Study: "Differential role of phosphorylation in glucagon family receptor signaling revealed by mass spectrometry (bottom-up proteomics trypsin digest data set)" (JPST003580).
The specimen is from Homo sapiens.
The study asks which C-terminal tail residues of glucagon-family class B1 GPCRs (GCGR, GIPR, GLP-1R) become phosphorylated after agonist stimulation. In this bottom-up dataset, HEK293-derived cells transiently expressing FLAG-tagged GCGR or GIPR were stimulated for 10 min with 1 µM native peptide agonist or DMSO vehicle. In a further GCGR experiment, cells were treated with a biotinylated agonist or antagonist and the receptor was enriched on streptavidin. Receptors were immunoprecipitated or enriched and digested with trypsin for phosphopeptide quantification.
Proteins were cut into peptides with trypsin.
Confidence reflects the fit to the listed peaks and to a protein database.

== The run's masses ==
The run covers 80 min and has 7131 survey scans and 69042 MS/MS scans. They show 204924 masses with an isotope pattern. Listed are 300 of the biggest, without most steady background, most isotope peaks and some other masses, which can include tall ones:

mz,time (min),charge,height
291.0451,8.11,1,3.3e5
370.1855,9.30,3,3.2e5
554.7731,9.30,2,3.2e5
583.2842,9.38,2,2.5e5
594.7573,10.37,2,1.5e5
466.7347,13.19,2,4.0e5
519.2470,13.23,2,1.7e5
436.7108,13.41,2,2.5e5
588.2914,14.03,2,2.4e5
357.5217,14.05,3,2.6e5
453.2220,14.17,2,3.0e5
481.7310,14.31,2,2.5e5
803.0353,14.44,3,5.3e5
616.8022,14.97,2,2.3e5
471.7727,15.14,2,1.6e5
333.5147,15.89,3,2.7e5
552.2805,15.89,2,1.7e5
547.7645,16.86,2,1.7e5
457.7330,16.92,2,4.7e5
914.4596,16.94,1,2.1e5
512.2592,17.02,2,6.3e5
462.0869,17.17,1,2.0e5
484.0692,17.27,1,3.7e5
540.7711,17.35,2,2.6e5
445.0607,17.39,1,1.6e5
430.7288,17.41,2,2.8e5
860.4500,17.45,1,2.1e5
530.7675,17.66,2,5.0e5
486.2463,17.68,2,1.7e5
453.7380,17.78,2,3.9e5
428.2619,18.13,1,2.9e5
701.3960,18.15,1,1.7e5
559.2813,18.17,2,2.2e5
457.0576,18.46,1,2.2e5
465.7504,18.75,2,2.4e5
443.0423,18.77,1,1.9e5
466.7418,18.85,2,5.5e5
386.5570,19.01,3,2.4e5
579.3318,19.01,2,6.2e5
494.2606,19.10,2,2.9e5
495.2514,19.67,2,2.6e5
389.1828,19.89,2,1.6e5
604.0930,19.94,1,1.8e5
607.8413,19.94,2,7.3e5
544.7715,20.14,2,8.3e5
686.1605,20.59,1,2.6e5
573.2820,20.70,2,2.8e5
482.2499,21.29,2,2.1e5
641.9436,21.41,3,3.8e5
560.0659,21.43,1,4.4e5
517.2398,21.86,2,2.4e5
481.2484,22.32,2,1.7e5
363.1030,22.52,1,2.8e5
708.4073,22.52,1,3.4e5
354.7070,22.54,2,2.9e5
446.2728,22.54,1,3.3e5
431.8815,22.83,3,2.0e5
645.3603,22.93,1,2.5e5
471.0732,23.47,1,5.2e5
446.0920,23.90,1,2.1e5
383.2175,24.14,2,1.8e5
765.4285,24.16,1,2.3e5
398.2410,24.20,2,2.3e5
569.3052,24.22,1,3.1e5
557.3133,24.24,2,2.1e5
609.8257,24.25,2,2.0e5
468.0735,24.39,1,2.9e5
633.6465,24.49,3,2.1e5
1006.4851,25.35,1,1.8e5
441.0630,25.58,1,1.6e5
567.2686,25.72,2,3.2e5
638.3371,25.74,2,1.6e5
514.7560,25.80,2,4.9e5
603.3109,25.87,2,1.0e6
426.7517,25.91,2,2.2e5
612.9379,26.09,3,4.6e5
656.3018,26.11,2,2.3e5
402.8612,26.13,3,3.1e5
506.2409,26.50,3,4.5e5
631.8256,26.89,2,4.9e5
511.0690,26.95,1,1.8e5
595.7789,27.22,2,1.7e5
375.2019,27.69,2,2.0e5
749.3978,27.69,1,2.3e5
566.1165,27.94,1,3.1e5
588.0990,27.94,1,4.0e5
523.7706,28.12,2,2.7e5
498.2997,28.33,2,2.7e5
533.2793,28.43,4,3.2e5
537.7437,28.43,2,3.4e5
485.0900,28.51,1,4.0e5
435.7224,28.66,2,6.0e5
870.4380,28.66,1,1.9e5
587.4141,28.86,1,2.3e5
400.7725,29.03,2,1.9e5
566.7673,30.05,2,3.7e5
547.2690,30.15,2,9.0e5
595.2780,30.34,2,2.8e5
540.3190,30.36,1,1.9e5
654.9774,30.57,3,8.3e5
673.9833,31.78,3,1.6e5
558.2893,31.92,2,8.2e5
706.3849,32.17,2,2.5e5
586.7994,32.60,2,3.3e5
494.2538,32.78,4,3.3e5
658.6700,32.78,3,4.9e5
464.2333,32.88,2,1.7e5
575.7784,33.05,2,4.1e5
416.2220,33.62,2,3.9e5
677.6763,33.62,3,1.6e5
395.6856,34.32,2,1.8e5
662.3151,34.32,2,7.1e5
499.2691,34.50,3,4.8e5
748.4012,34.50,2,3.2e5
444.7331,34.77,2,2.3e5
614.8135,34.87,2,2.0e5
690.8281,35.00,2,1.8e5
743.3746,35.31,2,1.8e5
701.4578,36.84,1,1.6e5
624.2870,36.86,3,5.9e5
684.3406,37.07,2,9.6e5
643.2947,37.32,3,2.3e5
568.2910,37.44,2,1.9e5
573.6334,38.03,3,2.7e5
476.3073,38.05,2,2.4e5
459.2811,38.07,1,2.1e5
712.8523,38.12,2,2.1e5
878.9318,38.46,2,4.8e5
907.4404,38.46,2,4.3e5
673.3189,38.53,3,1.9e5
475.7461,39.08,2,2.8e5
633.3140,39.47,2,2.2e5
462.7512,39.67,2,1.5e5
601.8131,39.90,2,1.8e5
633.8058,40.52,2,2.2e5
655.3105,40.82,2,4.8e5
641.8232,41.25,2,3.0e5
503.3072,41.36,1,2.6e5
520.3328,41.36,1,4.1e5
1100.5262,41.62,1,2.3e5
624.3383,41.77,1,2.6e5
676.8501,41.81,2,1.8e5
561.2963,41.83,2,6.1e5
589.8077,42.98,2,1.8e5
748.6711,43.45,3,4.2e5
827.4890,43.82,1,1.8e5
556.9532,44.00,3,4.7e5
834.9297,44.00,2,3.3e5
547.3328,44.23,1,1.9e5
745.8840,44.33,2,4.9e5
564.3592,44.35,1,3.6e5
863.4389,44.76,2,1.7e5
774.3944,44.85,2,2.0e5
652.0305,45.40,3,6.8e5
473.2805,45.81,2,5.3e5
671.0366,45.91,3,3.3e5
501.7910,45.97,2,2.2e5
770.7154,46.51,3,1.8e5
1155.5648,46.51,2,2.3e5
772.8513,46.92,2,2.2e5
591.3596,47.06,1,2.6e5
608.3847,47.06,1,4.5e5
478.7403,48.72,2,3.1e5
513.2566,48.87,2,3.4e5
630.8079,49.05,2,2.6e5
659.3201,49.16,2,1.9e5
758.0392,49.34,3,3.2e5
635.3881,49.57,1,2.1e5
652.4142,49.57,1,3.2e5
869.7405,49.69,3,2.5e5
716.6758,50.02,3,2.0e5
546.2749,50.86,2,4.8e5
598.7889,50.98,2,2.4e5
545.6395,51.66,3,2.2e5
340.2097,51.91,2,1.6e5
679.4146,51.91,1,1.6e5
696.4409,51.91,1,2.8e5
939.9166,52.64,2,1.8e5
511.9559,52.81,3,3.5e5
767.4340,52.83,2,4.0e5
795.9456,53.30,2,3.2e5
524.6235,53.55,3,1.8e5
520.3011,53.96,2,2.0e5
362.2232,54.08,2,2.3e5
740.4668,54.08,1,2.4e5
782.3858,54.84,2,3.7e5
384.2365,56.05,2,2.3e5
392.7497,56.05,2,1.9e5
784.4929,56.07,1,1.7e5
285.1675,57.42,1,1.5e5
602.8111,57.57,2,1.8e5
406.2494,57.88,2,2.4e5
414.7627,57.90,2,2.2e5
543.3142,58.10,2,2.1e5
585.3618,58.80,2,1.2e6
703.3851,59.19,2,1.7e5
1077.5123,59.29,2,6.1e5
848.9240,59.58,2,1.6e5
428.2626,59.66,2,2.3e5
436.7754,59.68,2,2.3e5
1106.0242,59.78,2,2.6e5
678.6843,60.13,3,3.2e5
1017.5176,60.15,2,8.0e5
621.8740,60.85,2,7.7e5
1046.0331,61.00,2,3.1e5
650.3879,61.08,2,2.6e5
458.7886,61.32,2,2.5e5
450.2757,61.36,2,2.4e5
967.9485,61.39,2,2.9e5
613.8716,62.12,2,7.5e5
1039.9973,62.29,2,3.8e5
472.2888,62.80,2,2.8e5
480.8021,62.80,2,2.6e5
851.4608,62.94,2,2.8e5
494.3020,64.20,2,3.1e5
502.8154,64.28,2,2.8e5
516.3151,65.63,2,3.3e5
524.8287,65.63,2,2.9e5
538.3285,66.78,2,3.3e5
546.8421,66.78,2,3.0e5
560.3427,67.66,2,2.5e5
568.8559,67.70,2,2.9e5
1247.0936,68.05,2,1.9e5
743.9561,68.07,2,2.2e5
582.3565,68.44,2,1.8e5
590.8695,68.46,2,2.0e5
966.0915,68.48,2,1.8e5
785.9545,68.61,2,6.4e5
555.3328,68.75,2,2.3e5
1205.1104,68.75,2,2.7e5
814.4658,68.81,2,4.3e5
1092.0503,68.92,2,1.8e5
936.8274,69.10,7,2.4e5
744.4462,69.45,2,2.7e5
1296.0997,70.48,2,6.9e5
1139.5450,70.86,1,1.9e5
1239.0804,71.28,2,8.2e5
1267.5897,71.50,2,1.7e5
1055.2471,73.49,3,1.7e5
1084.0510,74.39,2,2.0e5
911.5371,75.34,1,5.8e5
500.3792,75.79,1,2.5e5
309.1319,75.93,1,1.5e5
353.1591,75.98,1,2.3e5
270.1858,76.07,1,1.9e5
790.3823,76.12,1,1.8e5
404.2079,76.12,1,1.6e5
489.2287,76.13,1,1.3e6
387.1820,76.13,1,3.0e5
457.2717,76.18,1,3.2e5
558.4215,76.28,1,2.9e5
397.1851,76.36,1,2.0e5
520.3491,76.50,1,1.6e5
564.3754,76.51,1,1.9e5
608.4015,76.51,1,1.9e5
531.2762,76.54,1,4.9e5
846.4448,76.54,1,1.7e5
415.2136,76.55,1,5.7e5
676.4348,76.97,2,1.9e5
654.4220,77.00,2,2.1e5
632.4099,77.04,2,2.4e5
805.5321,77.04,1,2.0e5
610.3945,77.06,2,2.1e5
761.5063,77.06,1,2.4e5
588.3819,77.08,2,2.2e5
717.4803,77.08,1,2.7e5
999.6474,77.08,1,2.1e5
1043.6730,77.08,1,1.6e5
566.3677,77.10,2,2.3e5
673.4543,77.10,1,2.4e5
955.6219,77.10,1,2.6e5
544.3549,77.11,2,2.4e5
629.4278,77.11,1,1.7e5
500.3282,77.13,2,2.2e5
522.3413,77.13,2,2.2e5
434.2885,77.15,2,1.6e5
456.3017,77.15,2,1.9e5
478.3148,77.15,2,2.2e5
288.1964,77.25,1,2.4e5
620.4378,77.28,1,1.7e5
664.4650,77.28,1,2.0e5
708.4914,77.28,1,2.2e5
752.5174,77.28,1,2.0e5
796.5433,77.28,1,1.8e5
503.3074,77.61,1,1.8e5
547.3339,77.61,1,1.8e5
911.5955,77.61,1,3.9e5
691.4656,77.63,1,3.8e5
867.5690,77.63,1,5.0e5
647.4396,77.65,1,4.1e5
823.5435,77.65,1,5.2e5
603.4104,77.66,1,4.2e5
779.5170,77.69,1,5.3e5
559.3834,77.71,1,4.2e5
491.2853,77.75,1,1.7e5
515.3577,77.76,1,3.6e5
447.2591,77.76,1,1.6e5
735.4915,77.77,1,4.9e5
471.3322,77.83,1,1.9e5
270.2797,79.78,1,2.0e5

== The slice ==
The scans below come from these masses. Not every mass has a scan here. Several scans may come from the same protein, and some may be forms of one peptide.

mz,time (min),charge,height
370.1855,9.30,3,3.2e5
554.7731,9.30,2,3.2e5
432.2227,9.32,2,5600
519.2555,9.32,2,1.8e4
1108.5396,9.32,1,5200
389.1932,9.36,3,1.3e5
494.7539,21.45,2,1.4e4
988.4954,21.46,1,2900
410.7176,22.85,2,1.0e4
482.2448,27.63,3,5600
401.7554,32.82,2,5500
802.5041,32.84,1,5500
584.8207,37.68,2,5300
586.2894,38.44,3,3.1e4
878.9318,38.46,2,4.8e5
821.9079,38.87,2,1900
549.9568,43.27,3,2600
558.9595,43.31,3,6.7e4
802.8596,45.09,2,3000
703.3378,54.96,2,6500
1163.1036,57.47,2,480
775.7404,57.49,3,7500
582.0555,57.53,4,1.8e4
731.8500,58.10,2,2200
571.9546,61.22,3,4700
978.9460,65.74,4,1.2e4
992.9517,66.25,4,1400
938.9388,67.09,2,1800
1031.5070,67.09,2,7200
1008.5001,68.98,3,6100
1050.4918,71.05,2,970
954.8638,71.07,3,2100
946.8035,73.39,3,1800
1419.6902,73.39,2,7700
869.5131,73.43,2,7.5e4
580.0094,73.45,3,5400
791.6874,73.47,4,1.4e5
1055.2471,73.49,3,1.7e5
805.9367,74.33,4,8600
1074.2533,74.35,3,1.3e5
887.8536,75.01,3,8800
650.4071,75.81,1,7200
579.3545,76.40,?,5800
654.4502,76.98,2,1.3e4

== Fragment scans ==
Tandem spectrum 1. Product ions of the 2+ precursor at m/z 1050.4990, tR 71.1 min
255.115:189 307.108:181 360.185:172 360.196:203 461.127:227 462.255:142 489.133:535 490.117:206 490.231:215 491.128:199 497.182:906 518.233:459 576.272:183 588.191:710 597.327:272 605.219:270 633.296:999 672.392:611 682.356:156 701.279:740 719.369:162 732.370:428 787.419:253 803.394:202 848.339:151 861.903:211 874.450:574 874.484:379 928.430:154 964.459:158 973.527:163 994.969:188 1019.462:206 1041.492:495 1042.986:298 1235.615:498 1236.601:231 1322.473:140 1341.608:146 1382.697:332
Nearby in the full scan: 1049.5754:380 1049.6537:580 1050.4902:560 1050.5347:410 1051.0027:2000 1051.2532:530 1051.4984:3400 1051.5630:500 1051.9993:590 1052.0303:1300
Peptide call: (+57.02)-QC(+57.02)C(+57.02)VLFDFVSDPLSDLK
Chance of being right: 60%
Runners-up: something else (40%)
Peaks accounted for:
y4: 462.255
b4-NH3: 588.191
b4: 605.219
y6: 672.392
b5-NH3: 701.279
y7: 787.419
b6-NH3: 848.339
y8: 874.450
y9: 973.527
p-H2O++: 1041.492
y11: 1235.615
y12: 1382.697

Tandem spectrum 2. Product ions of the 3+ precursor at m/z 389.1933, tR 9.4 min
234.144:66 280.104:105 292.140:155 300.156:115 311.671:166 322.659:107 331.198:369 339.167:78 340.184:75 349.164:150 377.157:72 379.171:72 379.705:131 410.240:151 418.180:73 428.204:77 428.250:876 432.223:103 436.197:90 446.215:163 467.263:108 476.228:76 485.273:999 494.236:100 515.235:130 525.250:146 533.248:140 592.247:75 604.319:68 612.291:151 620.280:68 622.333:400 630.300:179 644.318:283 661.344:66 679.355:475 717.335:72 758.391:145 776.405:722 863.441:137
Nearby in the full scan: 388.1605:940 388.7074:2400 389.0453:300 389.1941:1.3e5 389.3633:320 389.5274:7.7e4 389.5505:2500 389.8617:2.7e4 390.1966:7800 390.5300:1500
Peptide call: (+57.02)-ASSSPGHGPPSK
Chance of being right: 75%
Runners-up: something else (25%)
Peaks accounted for:
y2: 234.144
internal-PGH: 292.140
y6++: 311.671
y3: 331.198
internal-GPPS: 339.167
y7++: 340.184
internal-PGHG: 349.164
internal-SPGH: 379.171
y8-H2O++: 379.705
y4-H2O: 410.240
y4: 428.250
y9++: 432.223
internal-PGHGP: 446.215
y5-H2O: 467.263
y5: 485.273
y6-H2O: 604.319
y6: 622.333
y7-H2O: 661.344
y7: 679.355
y8-H2O: 758.391
y8: 776.405
y9: 863.441

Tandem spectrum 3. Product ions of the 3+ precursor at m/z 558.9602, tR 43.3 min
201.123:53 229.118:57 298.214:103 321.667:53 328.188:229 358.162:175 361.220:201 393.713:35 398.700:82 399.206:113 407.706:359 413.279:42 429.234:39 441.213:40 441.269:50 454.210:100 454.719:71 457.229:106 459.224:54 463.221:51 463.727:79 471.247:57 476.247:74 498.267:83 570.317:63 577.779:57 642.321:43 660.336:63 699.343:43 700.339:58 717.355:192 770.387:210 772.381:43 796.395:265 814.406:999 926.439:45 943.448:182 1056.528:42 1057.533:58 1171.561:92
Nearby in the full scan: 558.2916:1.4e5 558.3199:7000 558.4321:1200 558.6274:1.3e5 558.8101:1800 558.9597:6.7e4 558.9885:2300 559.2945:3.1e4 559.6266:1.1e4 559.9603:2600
Peptide call: unidentified

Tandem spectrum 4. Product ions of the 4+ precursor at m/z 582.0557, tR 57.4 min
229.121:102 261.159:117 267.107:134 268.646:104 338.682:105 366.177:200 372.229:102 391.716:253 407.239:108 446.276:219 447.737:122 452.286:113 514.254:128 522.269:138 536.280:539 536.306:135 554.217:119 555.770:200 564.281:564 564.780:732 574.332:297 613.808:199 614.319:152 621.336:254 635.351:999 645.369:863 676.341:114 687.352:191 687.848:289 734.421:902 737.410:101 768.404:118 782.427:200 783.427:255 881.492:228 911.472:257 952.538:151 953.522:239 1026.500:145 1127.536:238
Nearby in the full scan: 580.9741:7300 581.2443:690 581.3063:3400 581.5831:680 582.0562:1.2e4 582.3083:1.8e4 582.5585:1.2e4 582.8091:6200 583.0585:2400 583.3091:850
Peptide call: LGVHEVVFAFVTDEHAQGTLR
Chance of being right: 99%
Peaks accounted for:
internal-EV: 229.121
internal-HE: 267.107
b5++: 268.646
internal-VHE: 366.177
y3-NH3: 372.229
y7++: 391.716
b4: 407.239
y4: 446.276
b5: 536.280
y10-NH3++: 555.770
y10++: 564.281
y10++ isotope: 564.780
y5: 574.332
y11++: 613.808
b6: 635.351
y6: 645.369
y12++: 687.352
y12++ isotope: 687.848
b7: 734.421
y7: 782.427
b8: 881.492
y8: 911.472
b9: 952.538
y9: 1026.500
y10: 1127.536

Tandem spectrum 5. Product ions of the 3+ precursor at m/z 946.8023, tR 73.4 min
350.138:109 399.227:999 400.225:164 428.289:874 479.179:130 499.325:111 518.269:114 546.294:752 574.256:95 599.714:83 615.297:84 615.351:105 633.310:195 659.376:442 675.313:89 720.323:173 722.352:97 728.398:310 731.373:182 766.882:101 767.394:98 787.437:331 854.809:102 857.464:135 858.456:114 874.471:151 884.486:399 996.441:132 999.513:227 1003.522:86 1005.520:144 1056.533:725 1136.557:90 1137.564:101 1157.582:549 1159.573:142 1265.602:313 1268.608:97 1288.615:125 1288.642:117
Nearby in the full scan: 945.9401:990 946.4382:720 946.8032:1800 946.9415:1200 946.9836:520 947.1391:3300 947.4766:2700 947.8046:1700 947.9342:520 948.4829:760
Peptide call: (+57.02)-IVEFLQSFDEITAMTGDGVNDAPALK
Chance of being right: 75%
Runners-up: something else (25%)
Peaks accounted for:
internal-SFD: 350.138
b3: 399.227
y4: 428.289
internal-SFDE: 479.179
y5: 499.325
b4: 546.294
b5: 659.376
y15-NH3++: 722.352
y7: 728.398
b6: 787.437
b7: 874.471
y9: 884.486
y10: 999.513
b8-H2O: 1003.522
y11: 1056.533
b9: 1136.557
b9 isotope: 1137.564
y12: 1157.582
b10: 1265.602
y13: 1288.615

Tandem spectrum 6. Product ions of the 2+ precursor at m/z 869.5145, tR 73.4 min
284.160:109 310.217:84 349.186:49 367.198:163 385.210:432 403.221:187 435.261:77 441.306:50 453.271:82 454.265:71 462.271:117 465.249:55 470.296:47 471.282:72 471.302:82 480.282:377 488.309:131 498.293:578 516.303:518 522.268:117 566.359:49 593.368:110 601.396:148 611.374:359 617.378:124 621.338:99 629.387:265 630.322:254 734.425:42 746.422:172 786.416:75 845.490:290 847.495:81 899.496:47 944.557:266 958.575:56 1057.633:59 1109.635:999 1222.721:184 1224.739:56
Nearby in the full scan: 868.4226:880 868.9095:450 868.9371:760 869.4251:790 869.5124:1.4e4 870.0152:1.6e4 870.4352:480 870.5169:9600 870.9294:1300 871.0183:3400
Peptide call: STLTLIPLLGVHEVVF
Chance of being right: 90%
Peaks accounted for:
b3-H2O: 284.160
b4-H2O: 385.210
b4: 403.221
internal-LTLI: 441.306
internal-VHEV: 465.249
a5: 488.309
b5-H2O: 498.293
b5: 516.303
a6: 601.396
b6-H2O: 611.374
internal-PLLGVH: 617.378
b6: 629.387
y5: 630.322
y7: 786.416
y8: 899.496
y10: 1109.635
y11: 1222.721

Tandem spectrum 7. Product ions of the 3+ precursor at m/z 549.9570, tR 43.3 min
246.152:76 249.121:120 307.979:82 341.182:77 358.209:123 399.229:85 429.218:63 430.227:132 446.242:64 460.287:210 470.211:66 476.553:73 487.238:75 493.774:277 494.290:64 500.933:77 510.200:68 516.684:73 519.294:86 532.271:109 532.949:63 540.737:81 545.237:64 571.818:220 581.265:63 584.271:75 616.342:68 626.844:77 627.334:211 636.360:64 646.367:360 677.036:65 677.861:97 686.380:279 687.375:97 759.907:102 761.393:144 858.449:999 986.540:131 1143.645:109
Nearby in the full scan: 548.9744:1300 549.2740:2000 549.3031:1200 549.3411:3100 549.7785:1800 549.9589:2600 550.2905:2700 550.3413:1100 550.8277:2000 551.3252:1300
Peptide call: EFTQGVKPDWTIAR
Chance of being right: 99%
Peaks accounted for:
y2: 246.152
a2: 249.121
internal-KPD: 341.182
y4: 460.287
y8++: 493.774
b5-H2O: 545.237
y10++: 571.818
y11-H2O++: 626.844
y11-NH3++: 627.334
y5: 646.367
y12-NH3++: 677.861
y13++: 759.907
y6: 761.393
y7: 858.449
y8: 986.540

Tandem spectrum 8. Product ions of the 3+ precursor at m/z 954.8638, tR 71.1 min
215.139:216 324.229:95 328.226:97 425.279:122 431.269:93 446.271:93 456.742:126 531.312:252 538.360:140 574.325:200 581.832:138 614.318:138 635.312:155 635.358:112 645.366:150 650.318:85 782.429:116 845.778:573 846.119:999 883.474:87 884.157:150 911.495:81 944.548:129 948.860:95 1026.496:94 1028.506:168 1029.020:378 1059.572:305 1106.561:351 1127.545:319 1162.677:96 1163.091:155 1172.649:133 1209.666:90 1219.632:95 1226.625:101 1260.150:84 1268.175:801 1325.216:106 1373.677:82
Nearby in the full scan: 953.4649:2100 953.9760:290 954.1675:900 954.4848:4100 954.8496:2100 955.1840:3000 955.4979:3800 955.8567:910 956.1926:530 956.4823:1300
Relative to scan 4, the neutral mass is about 537.38 Da heavier. The peaks in common include scan 4's y4, y5, y6, y7, y9 and y10.
Peptide call: TLIPLLGVHEVVFAFVTDEHAQGTLR
Chance of being right: 99%
Peaks accounted for:
b2: 215.139
internal-LIP: 324.229
b3: 328.226
b4: 425.279
y4: 446.271
b5: 538.360
y5: 574.325
y6: 645.366
y7: 782.429
y23+++: 845.778
y23+++ isotope: 846.119
y24+++: 883.474
p-H2O+++: 948.860
y9: 1026.496
y18++: 1028.506
y20++: 1106.561
y10: 1127.545
y21++: 1163.091
y22++: 1219.632
y11: 1226.625
y23++: 1268.175
y12: 1373.677

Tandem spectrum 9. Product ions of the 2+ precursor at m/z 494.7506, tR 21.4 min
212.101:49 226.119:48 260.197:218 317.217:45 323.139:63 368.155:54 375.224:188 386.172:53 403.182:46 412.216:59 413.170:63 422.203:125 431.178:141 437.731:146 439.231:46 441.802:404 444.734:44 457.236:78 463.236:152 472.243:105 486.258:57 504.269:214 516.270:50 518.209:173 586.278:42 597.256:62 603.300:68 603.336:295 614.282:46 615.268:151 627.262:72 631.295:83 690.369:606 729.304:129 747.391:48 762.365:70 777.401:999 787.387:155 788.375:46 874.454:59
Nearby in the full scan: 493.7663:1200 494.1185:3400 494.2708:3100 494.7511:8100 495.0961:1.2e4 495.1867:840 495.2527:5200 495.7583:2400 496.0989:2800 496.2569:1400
Peptide call: (+57.02)-GPSSVEDIK
Chance of being right: 90%
Peaks accounted for:
b2: 212.101
y2: 260.197
b4-H2O: 368.155
y3: 375.224
b4: 386.172
internal-SSVE: 403.182
internal-SVED: 431.178
y8++: 437.731
y4-H2O: 486.258
y4: 504.269
y5: 603.336
b6: 614.282
internal-PSSVED: 615.268
y6: 690.369
b7: 729.304
y7: 777.401
y8: 874.454

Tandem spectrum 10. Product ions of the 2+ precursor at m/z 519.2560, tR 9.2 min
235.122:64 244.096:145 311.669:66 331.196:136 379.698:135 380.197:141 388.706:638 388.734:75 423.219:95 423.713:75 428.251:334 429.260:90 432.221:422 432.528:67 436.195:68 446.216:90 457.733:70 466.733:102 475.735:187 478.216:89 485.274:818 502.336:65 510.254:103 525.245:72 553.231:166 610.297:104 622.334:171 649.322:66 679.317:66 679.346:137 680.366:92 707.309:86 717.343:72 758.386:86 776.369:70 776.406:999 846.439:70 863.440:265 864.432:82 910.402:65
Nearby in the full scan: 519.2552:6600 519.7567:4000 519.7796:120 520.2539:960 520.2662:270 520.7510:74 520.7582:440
Peptide call: SSSPGHGPPSK
Chance of being right: 99%
Peaks accounted for:
b3-H2O: 244.096
y6++: 311.669
y3: 331.196
y8-H2O++: 379.698
y8-NH3++: 380.197
y8++: 388.706
y9-H2O++: 423.219
y9-NH3++: 423.713
y4: 428.251
y9++: 432.221
internal-PGHGP: 446.216
y10-H2O++: 466.733
y10++: 475.735
y5: 485.274
p-H2O++: 510.254
a6: 525.245
b6: 553.231
y6: 622.334
a8: 679.317
y7: 679.346
b8: 707.309
y8-H2O: 758.386
y8: 776.406
y9: 863.440

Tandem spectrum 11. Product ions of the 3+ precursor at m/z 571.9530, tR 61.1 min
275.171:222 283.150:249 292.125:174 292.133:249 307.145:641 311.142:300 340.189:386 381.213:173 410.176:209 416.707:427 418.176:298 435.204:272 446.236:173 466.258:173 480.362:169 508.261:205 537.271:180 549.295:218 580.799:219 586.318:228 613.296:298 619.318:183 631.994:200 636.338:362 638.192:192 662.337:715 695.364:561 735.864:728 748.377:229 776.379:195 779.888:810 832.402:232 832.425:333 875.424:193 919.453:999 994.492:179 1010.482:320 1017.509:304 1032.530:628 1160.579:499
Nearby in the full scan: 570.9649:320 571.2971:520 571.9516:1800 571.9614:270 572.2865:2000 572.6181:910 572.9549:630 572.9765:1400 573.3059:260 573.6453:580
Peptide call: (+57.02)-VSFYQLSHFLQC(+57.02)K
Chance of being right: 70%
Runners-up: something else (30%)
Peaks accounted for:
internal-YQ: 292.133
y2: 307.145
internal-FY: 311.142
y6++: 416.707
y3-NH3: 418.176
y3: 435.204
y8-NH3++: 508.261
y9++: 580.799
y10++: 662.337
y5: 695.364
y11++: 735.864
y6: 832.425
y7: 919.453
y8: 1032.530
y9: 1160.579

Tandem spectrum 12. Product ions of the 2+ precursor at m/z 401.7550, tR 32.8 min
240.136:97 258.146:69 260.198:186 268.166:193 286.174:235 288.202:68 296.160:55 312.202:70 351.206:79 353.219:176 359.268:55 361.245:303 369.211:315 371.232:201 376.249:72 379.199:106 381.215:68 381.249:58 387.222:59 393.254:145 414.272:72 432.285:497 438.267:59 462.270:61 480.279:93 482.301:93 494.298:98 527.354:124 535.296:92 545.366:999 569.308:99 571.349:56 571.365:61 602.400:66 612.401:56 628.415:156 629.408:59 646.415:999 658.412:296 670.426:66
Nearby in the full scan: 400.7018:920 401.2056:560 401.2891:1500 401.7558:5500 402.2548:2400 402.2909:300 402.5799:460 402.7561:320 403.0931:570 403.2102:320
Peptide call: (+57.02)-VTLATLK
Chance of being right: 85%
Runners-up: something else (15%)
Peaks accounted for:
b2-H2O: 240.136
b2: 258.146
y2: 260.198
b3-H2O: 353.219
y3: 361.245
b3: 371.232
y4-H2O: 414.272
y4: 432.285
y5-H2O: 527.354
y5: 545.366
y6-H2O: 628.415
y6: 646.415

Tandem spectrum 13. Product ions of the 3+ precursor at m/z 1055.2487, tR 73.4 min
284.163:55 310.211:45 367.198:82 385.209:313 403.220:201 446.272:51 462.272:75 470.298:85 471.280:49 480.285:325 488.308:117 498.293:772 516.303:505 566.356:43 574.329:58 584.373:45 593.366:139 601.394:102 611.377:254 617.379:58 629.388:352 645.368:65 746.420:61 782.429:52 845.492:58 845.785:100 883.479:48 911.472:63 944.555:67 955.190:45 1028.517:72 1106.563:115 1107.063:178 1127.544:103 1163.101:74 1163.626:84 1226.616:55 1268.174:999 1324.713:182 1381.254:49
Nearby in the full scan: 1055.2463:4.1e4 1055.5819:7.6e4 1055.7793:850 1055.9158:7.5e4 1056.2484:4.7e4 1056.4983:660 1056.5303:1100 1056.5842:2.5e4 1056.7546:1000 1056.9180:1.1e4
Against scan 8, this peptide measures about 301.15 Da heavier. Recurring here: scan 8's y6, y7, y10, y11, y18++, y20++, y21++ and y23++. Shifted by that mass: that scan's b2 to 516.303 (b5 here), b3 to 629.388 (b6 here).
Peptide call: STLTLIPLLGVHEVVFAFVTDEHAQGTLR
Chance of being right: 90%
Peaks accounted for:
b3-H2O: 284.163
b4-H2O: 385.209
b4: 403.220
y4: 446.272
a5: 488.308
b5-H2O: 498.293
b5: 516.303
y5: 574.329
a6: 601.394
b6-H2O: 611.377
internal-PLLGVH: 617.379
b6: 629.388
y6: 645.368
y7: 782.429
y8: 911.472
y18++: 1028.517
y20++: 1106.563
y20++ isotope: 1107.063
y10: 1127.544
y21++: 1163.101
y11: 1226.616
y23++: 1268.174
y24++: 1324.713
y25++: 1381.254

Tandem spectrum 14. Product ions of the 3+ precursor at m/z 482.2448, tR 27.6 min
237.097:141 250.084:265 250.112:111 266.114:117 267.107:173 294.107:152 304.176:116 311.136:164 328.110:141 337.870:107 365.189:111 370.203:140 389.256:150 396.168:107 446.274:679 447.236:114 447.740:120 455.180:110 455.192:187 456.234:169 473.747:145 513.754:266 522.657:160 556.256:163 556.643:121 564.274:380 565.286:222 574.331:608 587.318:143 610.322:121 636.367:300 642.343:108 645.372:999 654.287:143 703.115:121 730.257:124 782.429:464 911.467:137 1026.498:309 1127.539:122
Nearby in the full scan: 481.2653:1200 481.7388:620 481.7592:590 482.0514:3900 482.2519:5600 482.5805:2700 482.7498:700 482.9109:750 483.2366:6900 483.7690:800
Compared with scan 4, this peptide measures about 880.48 Da lighter. The peaks in common include that scan's y4, y5, y6, y7, y8, y9, y10 and y10++.
Peptide call: AFVTDEHAQGTLR
Chance of being right: 99%
Peaks accounted for:
internal-EH: 267.107
y3: 389.256
y4: 446.274
y8-H2O++: 447.236
y8-H2O++ isotope: 447.740
y8++: 456.234
y9++: 513.754
y10++: 564.274
y5: 574.331
y6: 645.372
y7: 782.429
y8: 911.467
y9: 1026.498
y10: 1127.539

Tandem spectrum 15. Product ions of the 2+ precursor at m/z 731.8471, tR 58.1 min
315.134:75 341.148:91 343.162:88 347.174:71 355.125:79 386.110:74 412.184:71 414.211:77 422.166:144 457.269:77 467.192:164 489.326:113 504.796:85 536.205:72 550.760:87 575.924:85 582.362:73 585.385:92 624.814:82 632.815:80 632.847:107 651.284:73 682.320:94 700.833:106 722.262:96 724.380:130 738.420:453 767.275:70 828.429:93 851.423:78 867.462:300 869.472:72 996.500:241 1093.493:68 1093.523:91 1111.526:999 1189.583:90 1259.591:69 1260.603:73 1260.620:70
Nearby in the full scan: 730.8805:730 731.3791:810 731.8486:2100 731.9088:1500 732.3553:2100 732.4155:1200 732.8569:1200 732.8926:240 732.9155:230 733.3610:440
Peptide call: (+57.02)-FFDEESYSLLR
Chance of being right: 35%
Runners-up: something else (65%)
Peaks accounted for:
b3: 467.192
y6: 738.420
y7: 867.462
y8: 996.500
y9-H2O: 1093.523
y9: 1111.526

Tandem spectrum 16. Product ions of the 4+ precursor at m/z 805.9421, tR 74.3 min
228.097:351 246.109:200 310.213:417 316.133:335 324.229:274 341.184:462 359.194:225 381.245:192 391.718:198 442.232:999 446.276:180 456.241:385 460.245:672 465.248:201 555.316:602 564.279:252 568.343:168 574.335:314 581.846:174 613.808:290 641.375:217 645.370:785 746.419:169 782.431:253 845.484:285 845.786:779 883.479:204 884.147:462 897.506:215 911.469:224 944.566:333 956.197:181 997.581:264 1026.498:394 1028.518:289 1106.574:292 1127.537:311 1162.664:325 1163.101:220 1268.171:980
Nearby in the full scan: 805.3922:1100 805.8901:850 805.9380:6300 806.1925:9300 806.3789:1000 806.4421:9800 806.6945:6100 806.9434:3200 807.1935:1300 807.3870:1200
Compared with scan 13, the neutral mass is about 57.02 Da heavier. The peaks in common include scan 13's y6, y7, y8, y10, y18++, y20++, y21++ and y23++. Moved by the same mass: that scan's b4 to 460.245.
Peptide call: (+57.02)-STLTLIPLLGVHEVVFAFVTDEHAQGTLR
Chance of being right: 75%
Runners-up: something else (25%)
Peaks accounted for:
b2-H2O: 228.097
b2: 246.109
internal-LIP: 324.229
b3-H2O: 341.184
b3: 359.194
y7++: 391.718
b4-H2O: 442.232
y4: 446.276
y8++: 456.241
b4: 460.245
internal-VHEV: 465.248
b5-H2O: 555.316
y10++: 564.279
y5: 574.335
y11++: 613.808
y6: 645.370
y7: 782.431
y23+++: 845.786
y24+++: 883.479
y8: 911.469
y9: 1026.498
y18++: 1028.518
y20++: 1106.574
y10: 1127.537
y21++: 1163.101
y23++: 1268.171

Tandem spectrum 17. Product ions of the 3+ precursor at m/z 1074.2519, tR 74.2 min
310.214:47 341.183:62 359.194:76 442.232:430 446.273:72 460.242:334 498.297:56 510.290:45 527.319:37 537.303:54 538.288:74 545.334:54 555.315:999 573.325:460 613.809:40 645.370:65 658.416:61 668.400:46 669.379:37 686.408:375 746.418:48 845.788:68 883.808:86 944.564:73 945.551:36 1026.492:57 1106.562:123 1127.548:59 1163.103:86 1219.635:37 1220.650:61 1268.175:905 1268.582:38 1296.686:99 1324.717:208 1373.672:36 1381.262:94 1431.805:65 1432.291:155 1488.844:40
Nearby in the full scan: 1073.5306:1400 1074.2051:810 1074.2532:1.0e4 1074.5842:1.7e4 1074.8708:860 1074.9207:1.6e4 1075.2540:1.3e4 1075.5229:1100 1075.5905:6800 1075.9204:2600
Relative to scan 13, this peptide measures about 57.01 Da heavier. Recurring here: that scan's y4, y6, y10, y20++, y21++, y23++, y24++ and y25++. Shifted by that mass: scan 13's b4 to 460.242, b5 to 573.325, b6 to 686.408.
Peptide call: (+57.02)-STLTLIPLLGVHEVVFAFVTDEHAQGTLR
Chance of being right: 75%
Runners-up: something else (25%)
Peaks accounted for:
b3-H2O: 341.183
b3: 359.194
b4-H2O: 442.232
y4: 446.273
b4: 460.242
b5-H2O: 555.315
b5: 573.325
y11++: 613.809
y6: 645.370
a6: 658.416
b6-H2O: 668.400
b6: 686.408
y9: 1026.492
y20++: 1106.562
y10: 1127.548
y21++: 1163.103
y22++: 1219.635
y23++: 1268.175
y24++: 1324.717
y12: 1373.672
y25++: 1381.262
b13: 1431.805

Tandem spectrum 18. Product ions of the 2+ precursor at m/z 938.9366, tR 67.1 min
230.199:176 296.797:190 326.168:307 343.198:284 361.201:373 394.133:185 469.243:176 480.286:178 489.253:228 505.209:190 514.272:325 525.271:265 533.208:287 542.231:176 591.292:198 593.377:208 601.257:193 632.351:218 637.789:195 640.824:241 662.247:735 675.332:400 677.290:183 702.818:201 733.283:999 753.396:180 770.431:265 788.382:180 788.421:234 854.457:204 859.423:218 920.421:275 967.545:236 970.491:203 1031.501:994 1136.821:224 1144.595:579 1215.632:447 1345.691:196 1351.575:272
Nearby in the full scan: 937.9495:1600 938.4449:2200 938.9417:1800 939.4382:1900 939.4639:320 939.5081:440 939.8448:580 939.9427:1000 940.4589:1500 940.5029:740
Peptide call: (+57.02)-MTDQEAIQDLWQWR
Chance of being right: 75%
Runners-up: something else (25%)
Peaks accounted for:
y2: 361.201
y3: 489.253
a4: 505.209
b4: 533.208
b5: 662.247
y4: 675.332
b6: 733.283
y5: 788.421
y7: 1031.501
y8: 1144.595
y9: 1215.632

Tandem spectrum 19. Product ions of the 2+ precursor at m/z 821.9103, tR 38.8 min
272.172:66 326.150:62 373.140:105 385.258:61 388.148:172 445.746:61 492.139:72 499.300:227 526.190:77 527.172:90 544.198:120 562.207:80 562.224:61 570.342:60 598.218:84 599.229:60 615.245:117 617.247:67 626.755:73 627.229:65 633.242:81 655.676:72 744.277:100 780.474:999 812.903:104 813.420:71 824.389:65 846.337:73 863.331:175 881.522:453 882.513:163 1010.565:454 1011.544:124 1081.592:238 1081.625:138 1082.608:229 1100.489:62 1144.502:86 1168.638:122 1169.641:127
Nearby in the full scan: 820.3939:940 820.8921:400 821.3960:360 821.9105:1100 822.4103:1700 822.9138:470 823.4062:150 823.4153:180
Peptide call: GSQDSSAETPLAGGLPR
Chance of being right: 99%
Peaks accounted for:
y2: 272.172
y3: 385.258
b4: 388.148
y5: 499.300
b6-H2O: 544.198
b6: 562.207
y6: 570.342
b7-H2O: 615.245
b7: 633.242
b8-H2O: 744.277
y8: 780.474
p-H2O++: 812.903
b9: 863.331
y9: 881.522
y10: 1010.565
y11: 1081.592
b12: 1144.502
y12: 1168.638
y12 isotope: 1169.641

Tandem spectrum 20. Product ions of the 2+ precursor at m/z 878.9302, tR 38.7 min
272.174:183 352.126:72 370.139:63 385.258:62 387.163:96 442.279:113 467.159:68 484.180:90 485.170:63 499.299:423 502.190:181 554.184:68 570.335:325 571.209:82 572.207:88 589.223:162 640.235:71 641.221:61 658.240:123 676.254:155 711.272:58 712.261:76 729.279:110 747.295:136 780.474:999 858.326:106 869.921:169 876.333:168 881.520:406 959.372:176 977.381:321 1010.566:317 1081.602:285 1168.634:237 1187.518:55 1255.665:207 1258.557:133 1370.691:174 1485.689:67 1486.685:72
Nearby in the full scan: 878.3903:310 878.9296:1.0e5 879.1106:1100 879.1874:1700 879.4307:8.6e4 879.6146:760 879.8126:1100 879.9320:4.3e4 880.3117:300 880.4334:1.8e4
Compared with scan 19, the neutral mass is about 114.04 Da heavier. Recurring here: scan 19's y3, y5, y6, y8, y9, y10, y11 and y12. Shifted by that mass: that scan's b4 to 502.190 (b6 here), b6 to 676.254 (b8 here), b7 to 747.295 (b9 here), b9 to 977.381 (b11 here), b12 to 1258.557 (b14 here).
Peptide call: GGGSQDSSAETPLAGGLPR
Chance of being right: 99%
Peaks accounted for:
y2: 272.174
b5-NH3: 370.139
y3: 385.258
b5: 387.163
y4: 442.279
b6-H2O: 484.180
y5: 499.299
b6: 502.190
y6: 570.335
b7-H2O: 571.209
b7: 589.223
b8-H2O: 658.240
b8: 676.254
b9-H2O: 729.279
b9: 747.295
y8: 780.474
b10-H2O: 858.326
p-H2O++: 869.921
b10: 876.333
y9: 881.520
b11-H2O: 959.372
b11: 977.381
y10: 1010.566
y11: 1081.602
y12: 1168.634
b13: 1187.518
y13: 1255.665
b14: 1258.557
y14: 1370.691
b17: 1485.689
b17 isotope: 1486.685

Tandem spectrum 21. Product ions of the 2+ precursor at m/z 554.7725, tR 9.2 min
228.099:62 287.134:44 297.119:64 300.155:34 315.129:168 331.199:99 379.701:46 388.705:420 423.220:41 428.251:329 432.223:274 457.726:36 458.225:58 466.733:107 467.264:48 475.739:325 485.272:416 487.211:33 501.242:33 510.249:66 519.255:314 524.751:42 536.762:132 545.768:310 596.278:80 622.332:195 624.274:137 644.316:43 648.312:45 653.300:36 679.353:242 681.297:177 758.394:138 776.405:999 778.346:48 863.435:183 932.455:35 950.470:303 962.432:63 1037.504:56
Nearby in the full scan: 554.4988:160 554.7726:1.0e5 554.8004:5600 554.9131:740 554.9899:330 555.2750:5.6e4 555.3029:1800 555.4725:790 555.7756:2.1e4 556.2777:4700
Against scan 10, this peptide measures about 71.03 Da heavier. The two peak together, so the shorter may have broken off the longer in the ion source. Shared peaks include scan 10's y5, y6, y7, y8, y8++, y9, y9++ and y10++. Moved by the same mass: that scan's b6 to 624.274 (b7 here), b8 to 778.346 (b9 here).
Peptide call: ASSSPGHGPPSK
Chance of being right: 99%
Peaks accounted for:
b3-H2O: 228.099
b4-H2O: 315.129
y3: 331.199
y8-H2O++: 379.701
y8++: 388.705
y9-H2O++: 423.220
y4: 428.251
y9++: 432.223
y10-H2O++: 466.733
y5-H2O: 467.264
y10++: 475.739
y5: 485.272
b6: 487.211
y11-H2O++: 510.249
y11++: 519.255
p-H2O++: 545.768
a7: 596.278
y6: 622.332
b7: 624.274
a8: 653.300
y7: 679.353
b8: 681.297
y8-H2O: 758.394
y8: 776.405
b9: 778.346
y9: 863.435
y10-H2O: 932.455
y10: 950.470
b11: 962.432
y11: 1037.504

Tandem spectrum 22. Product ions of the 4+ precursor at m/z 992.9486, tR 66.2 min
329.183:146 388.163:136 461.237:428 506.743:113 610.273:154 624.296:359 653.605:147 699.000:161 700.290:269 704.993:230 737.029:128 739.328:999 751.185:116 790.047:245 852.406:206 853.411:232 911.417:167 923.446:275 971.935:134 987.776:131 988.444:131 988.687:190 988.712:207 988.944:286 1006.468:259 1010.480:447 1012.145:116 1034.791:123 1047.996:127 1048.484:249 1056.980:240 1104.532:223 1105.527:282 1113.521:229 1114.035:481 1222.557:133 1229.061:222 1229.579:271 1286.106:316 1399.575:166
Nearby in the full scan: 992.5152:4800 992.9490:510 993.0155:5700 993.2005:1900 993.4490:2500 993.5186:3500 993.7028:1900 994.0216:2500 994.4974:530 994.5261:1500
Peptide call: unidentified

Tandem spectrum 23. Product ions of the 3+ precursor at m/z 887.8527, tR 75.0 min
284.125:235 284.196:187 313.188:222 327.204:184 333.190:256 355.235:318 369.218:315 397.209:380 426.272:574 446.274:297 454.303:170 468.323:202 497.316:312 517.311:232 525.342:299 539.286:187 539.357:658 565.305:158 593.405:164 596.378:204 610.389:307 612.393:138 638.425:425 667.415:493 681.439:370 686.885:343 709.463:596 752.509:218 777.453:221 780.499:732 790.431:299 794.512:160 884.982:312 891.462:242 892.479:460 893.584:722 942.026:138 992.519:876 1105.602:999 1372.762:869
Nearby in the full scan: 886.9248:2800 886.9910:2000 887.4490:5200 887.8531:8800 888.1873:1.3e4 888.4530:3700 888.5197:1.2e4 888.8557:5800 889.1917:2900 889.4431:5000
Peptide call: IAVALAVAAIPEGLPAVITTC(+57.02)LALGTR
Chance of being right: 99%
Peaks accounted for:
internal-PEG: 284.125
b3: 284.196
internal-AVAA: 313.188
y3: 333.190
b4: 355.235
internal-IPEG: 397.209
y4: 446.274
b5: 468.323
y5: 517.311
b6: 539.357
y6-H2O: 612.393
b7: 638.425
y13++: 686.885
b8: 709.463
a9: 752.509
b9: 780.499
y7: 790.431
y17++: 884.982
y8: 891.462
b10: 893.584
y9: 992.519
y10: 1105.602
y13: 1372.762

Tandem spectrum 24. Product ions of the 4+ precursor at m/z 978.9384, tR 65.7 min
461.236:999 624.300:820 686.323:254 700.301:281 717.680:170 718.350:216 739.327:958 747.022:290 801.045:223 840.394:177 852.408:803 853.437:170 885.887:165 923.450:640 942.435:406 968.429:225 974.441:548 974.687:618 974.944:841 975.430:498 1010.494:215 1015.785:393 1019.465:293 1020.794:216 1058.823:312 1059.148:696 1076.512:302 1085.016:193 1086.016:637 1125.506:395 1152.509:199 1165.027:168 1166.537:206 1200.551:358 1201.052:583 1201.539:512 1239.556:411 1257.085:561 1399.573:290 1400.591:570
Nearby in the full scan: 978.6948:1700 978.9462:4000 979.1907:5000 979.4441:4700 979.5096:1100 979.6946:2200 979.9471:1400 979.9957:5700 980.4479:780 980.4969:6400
Peptide call: DDKPVNC(+57.02)HQYDGLVELATIC(+57.02)ALC(+57.02)NDSALDYNEAK picked at isotope +1
Chance of being right: 80%
Runners-up: something else (20%)
Peaks accounted for:
y4: 461.236
y5: 624.300
y12++: 700.301
y6: 739.327
y7: 852.408
b15++: 885.887
y8: 923.450
b16++: 942.435
p-NH3++++: 974.441
p-NH3++++ isotope: 974.687
p-NH3++++ 2nd isotope: 974.944
y9: 1010.494
b18-H2O++: 1019.465
b27+++: 1020.794
b19-NH3++: 1076.512
b19++: 1085.016
y10: 1125.506
b20++: 1165.027
b21++: 1200.551
b21++ isotope: 1201.052
y11: 1239.556
b22++: 1257.085
y12: 1399.573

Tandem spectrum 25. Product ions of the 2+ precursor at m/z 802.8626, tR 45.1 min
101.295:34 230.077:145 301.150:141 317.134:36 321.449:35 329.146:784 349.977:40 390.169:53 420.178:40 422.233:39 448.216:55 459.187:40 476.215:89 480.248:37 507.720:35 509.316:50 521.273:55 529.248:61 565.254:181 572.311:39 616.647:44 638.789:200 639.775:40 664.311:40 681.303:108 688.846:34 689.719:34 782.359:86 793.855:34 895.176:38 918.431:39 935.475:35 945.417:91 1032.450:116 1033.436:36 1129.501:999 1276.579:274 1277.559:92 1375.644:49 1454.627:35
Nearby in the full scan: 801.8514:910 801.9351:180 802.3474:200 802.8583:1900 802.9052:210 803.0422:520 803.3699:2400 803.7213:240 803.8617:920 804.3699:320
Peptide call: (+57.02)-GDVFPSYTC(+57.02)TC(+57.02)LK
Chance of being right: 70%
Runners-up: something else (30%)
Peaks accounted for:
b2: 230.077
a3: 301.150
b3: 329.146
b4: 476.215
y8-H2O++: 507.720
y4: 521.273
y9++: 565.254
y10++: 638.789
y5: 681.303
y6: 782.359
p-H2O++: 793.855
y7: 945.417
y8: 1032.450
y9: 1129.501
y10: 1276.579
y11: 1375.644

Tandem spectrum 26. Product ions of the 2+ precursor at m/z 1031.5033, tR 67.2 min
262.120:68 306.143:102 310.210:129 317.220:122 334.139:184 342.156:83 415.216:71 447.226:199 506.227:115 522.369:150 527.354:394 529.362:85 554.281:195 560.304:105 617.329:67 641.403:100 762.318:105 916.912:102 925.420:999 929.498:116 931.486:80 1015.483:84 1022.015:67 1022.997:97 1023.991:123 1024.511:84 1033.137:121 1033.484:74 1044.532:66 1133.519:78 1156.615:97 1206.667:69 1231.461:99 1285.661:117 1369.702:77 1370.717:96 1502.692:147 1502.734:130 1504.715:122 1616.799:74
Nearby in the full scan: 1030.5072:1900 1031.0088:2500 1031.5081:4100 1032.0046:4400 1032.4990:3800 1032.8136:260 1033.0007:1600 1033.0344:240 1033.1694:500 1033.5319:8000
Peptide call: (+57.02)-FELLGC(+57.02)ELNGC(+57.02)ANPLGLK
Chance of being right: 70%
Runners-up: something else (30%)
Peaks accounted for:
a2: 306.143
y3: 317.220
b2: 334.139
b3: 447.226
y5: 527.354
b4: 560.304
b5: 617.329
y6: 641.403
y9: 929.498
p-NH3++: 1022.997
b9: 1133.519
y11: 1156.615
y12: 1285.661
y14: 1502.692

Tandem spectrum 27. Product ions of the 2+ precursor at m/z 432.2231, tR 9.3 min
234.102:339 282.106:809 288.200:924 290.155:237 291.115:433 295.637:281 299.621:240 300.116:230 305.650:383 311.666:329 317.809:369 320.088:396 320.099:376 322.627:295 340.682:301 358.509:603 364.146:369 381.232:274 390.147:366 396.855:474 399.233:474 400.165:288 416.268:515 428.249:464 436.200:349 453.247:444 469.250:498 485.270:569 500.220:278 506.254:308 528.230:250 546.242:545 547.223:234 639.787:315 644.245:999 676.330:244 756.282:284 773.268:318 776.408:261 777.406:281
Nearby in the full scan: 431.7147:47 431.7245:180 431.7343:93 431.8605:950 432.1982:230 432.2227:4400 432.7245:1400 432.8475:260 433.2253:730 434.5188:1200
Compared with scan 10, this peptide measures about 174.07 Da lighter. The two peak together, so the shorter may have broken off the longer in the ion source. Shared peaks include that scan's y4, y5, y6++ and y8.
Peptide call: SPGHGPPSK
Chance of being right: 70%
Runners-up: something else (30%)
Peaks accounted for:
y6++: 311.666
y4: 428.249
b5: 436.200
y5: 485.270
y8: 776.408

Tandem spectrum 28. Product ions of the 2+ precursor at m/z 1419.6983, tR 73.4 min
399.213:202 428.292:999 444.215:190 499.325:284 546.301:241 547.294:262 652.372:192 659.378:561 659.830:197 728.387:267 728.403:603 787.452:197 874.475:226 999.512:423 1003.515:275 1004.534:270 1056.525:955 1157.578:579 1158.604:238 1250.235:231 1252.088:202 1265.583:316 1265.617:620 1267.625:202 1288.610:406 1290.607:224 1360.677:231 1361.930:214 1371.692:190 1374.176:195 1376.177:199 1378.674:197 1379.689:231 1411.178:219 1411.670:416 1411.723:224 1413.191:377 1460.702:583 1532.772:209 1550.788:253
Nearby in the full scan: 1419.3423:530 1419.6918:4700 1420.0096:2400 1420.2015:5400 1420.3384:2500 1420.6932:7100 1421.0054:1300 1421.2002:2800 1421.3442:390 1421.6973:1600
Peptide call: (+57.02)-IVEFLQSFDEITAMTGDGVNDAPALK
Chance of being right: 40%
Runners-up: something else (60%)
Peaks accounted for:
y4: 428.292
y5: 499.325
b4: 546.301
b5: 659.378
y7: 728.387
b7: 874.475
y10: 999.512
b8-H2O: 1003.515
y11: 1056.525
y12: 1157.578
b10: 1265.617
y13: 1288.610
b11-H2O: 1360.677
b11: 1378.674
p-NH3++: 1411.178
p-NH3++ isotope: 1411.670
y15: 1460.702
b13-H2O: 1532.772
b13: 1550.788

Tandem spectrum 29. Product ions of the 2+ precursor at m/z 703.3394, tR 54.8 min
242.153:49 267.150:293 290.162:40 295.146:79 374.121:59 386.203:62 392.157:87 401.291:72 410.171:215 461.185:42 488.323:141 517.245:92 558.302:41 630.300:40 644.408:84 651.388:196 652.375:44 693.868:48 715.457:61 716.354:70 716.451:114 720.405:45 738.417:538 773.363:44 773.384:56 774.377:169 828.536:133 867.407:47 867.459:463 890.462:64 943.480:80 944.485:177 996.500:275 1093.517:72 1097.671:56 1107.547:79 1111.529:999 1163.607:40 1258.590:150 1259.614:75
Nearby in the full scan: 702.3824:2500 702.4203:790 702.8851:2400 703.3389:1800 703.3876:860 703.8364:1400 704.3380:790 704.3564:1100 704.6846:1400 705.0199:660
Peptide call: FFDEESYSLLR
Chance of being right: 99%
Peaks accounted for:
a2: 267.150
b2: 295.146
internal-DEE: 374.121
b3-H2O: 392.157
y3: 401.291
b3: 410.171
y4: 488.323
y5: 651.388
y6-H2O: 720.405
y6: 738.417
y7: 867.459
y8: 996.500
y9-H2O: 1093.517
y9: 1111.529
y10: 1258.590

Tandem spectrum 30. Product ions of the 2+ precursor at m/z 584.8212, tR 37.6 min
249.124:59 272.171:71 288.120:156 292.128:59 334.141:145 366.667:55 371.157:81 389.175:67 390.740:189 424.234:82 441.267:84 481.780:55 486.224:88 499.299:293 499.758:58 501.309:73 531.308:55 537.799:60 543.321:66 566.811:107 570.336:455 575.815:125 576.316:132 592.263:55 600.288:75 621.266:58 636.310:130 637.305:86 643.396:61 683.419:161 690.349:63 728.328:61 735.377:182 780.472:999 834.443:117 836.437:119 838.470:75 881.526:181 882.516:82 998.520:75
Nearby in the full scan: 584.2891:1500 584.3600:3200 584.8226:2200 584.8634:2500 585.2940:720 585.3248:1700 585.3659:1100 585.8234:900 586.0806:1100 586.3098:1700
Against scan 19, this peptide measures about 474.18 Da lighter. The peaks in common include that scan's y2, y5, y6, y8 and y9.
Peptide call: SAETPLAGGLPR
Chance of being right: 99%
Peaks accounted for:
y2: 272.171
b3: 288.120
b4-H2O: 371.157
y8++: 390.740
y9++: 441.267
b5: 486.224
y5: 499.299
y6: 570.336
p-H2O++: 575.815
p-H2O++ isotope: 576.316
y7: 683.419
y8: 780.472
y9: 881.526

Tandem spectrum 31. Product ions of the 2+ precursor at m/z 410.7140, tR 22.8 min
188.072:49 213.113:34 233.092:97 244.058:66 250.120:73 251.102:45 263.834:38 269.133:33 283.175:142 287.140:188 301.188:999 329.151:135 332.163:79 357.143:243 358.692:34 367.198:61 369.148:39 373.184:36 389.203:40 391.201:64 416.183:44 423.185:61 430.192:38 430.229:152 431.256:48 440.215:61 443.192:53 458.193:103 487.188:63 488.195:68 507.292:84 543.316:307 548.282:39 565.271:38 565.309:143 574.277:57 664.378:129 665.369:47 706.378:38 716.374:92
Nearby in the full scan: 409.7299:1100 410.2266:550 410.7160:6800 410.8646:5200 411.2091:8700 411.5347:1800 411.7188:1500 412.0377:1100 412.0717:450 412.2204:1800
Peptide call: NYLEPGK
Chance of being right: 98%
Peaks accounted for:
a2: 250.120
y3-H2O: 283.175
y3: 301.188
b3-H2O: 373.184
b3: 391.201
y4: 430.229
y5: 543.316
y6: 706.378

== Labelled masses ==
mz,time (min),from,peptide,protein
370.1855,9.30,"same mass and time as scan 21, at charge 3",ASSSPGHGPPSK,GCGR
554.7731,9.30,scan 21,ASSSPGHGPPSK,GCGR
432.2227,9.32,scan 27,SPGHGPPSK (uncertain),"GCGR, if the peptide is right"
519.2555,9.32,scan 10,SSSPGHGPPSK,GCGR
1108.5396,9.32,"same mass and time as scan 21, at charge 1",ASSSPGHGPPSK,GCGR
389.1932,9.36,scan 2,(+57.02)-ASSSPGHGPPSK (uncertain),"GCGR, if the peptide is right"
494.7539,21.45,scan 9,(+57.02)-GPSSVEDIK,NPM1
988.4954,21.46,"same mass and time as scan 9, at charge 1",(+57.02)-GPSSVEDIK,NPM1
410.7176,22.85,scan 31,NYLEPGK,ATP2A2
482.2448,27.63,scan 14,AFVTDEHAQGTLR,GCGR
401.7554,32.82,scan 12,(+57.02)-VTLATLK,NPM1
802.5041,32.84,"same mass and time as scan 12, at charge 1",(+57.02)-VTLATLK,NPM1
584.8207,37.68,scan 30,SAETPLAGGLPR,GCGR
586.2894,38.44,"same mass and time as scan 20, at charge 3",GGGSQDSSAETPLAGGLPR,GCGR
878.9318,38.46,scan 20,GGGSQDSSAETPLAGGLPR,GCGR
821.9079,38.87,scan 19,GSQDSSAETPLAGGLPR,GCGR
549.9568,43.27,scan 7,EFTQGVKPDWTIAR,MAIP1
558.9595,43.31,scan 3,not assigned,-
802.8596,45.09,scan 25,(+57.02)-GDVFPSYTC(+57.02)TC(+57.02)LK (uncertain),"MFGE8, if the peptide is right"
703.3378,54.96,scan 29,FFDEESYSLLR,SSR4
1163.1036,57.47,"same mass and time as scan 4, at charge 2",LGVHEVVFAFVTDEHAQGTLR,GCGR
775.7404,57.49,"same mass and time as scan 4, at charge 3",LGVHEVVFAFVTDEHAQGTLR,GCGR
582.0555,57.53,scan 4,LGVHEVVFAFVTDEHAQGTLR,GCGR
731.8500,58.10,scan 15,(+57.02)-FFDEESYSLLR (only a guess),"SSR4, if the peptide is right"
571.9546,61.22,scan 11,(+57.02)-VSFYQLSHFLQC(+57.02)K (uncertain),"ATP2A2, if the peptide is right"
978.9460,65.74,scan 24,DDKPVNC(+57.02)HQYDGLVELATIC(+57.02)ALC(+57.02)NDSALDYNEAK picked at isotope +1 (uncertain),"ATP2A2, if the peptide is right"
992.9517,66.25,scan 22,not assigned,-
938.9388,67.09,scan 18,(+57.02)-MTDQEAIQDLWQWR (uncertain),"NPM1, if the peptide is right"
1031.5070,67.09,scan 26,(+57.02)-FELLGC(+57.02)ELNGC(+57.02)ANPLGLK (uncertain),"MFGE8, if the peptide is right"
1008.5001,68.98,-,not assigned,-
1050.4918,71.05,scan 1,(+57.02)-QC(+57.02)C(+57.02)VLFDFVSDPLSDLK (uncertain),"PPP2R5D (or a close relative), if the peptide is right"
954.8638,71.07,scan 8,TLIPLLGVHEVVFAFVTDEHAQGTLR,GCGR
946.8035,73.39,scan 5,(+57.02)-IVEFLQSFDEITAMTGDGVNDAPALK (uncertain),"ATP2A2, if the peptide is right"
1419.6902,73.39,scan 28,(+57.02)-IVEFLQSFDEITAMTGDGVNDAPALK (only a guess),"ATP2A2, if the peptide is right"
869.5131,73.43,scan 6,STLTLIPLLGVHEVVF,GCGR
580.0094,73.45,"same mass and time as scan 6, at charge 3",STLTLIPLLGVHEVVF,GCGR
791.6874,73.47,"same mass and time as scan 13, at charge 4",STLTLIPLLGVHEVVFAFVTDEHAQGTLR,GCGR
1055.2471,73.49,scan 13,STLTLIPLLGVHEVVFAFVTDEHAQGTLR,GCGR
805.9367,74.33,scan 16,(+57.02)-STLTLIPLLGVHEVVFAFVTDEHAQGTLR (uncertain),"GCGR, if the peptide is right"
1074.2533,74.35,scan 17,(+57.02)-STLTLIPLLGVHEVVFAFVTDEHAQGTLR (uncertain),"GCGR, if the peptide is right"
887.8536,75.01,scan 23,IAVALAVAAIPEGLPAVITTC(+57.02)LALGTR,ATP2A2 (or a close relative)
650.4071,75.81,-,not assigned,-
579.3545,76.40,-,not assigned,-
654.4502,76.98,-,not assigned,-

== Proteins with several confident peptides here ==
- Scans 4, 6, 8, 10, 13, 14, 19, 20, 21 and 30: 10 peptides of Glucagon receptor (GCGR, P47871). These scans cover residues 350-378, 435-446 and 453-471 of its 477 residues. Scans 2, 16, 17 and 27 may belong here too.
- Scans 9 and 12: 2 peptides of Nucleophosmin (NPM1, P06748). These scans cover residues 74-80 and 240-248 of its 294 residues. Scan 18 may belong here too.
- Scans 23 and 31: 2 peptides of Sarcoplasmic/endoplasmic reticulum calcium ATPase 2 (ATP2A2, P16615). These scans cover residues 298-324 and 989-995 of its 1042 residues. 1 of the peptides could also come from a close relative. Scans 5, 11, 24 and 28 may belong here too.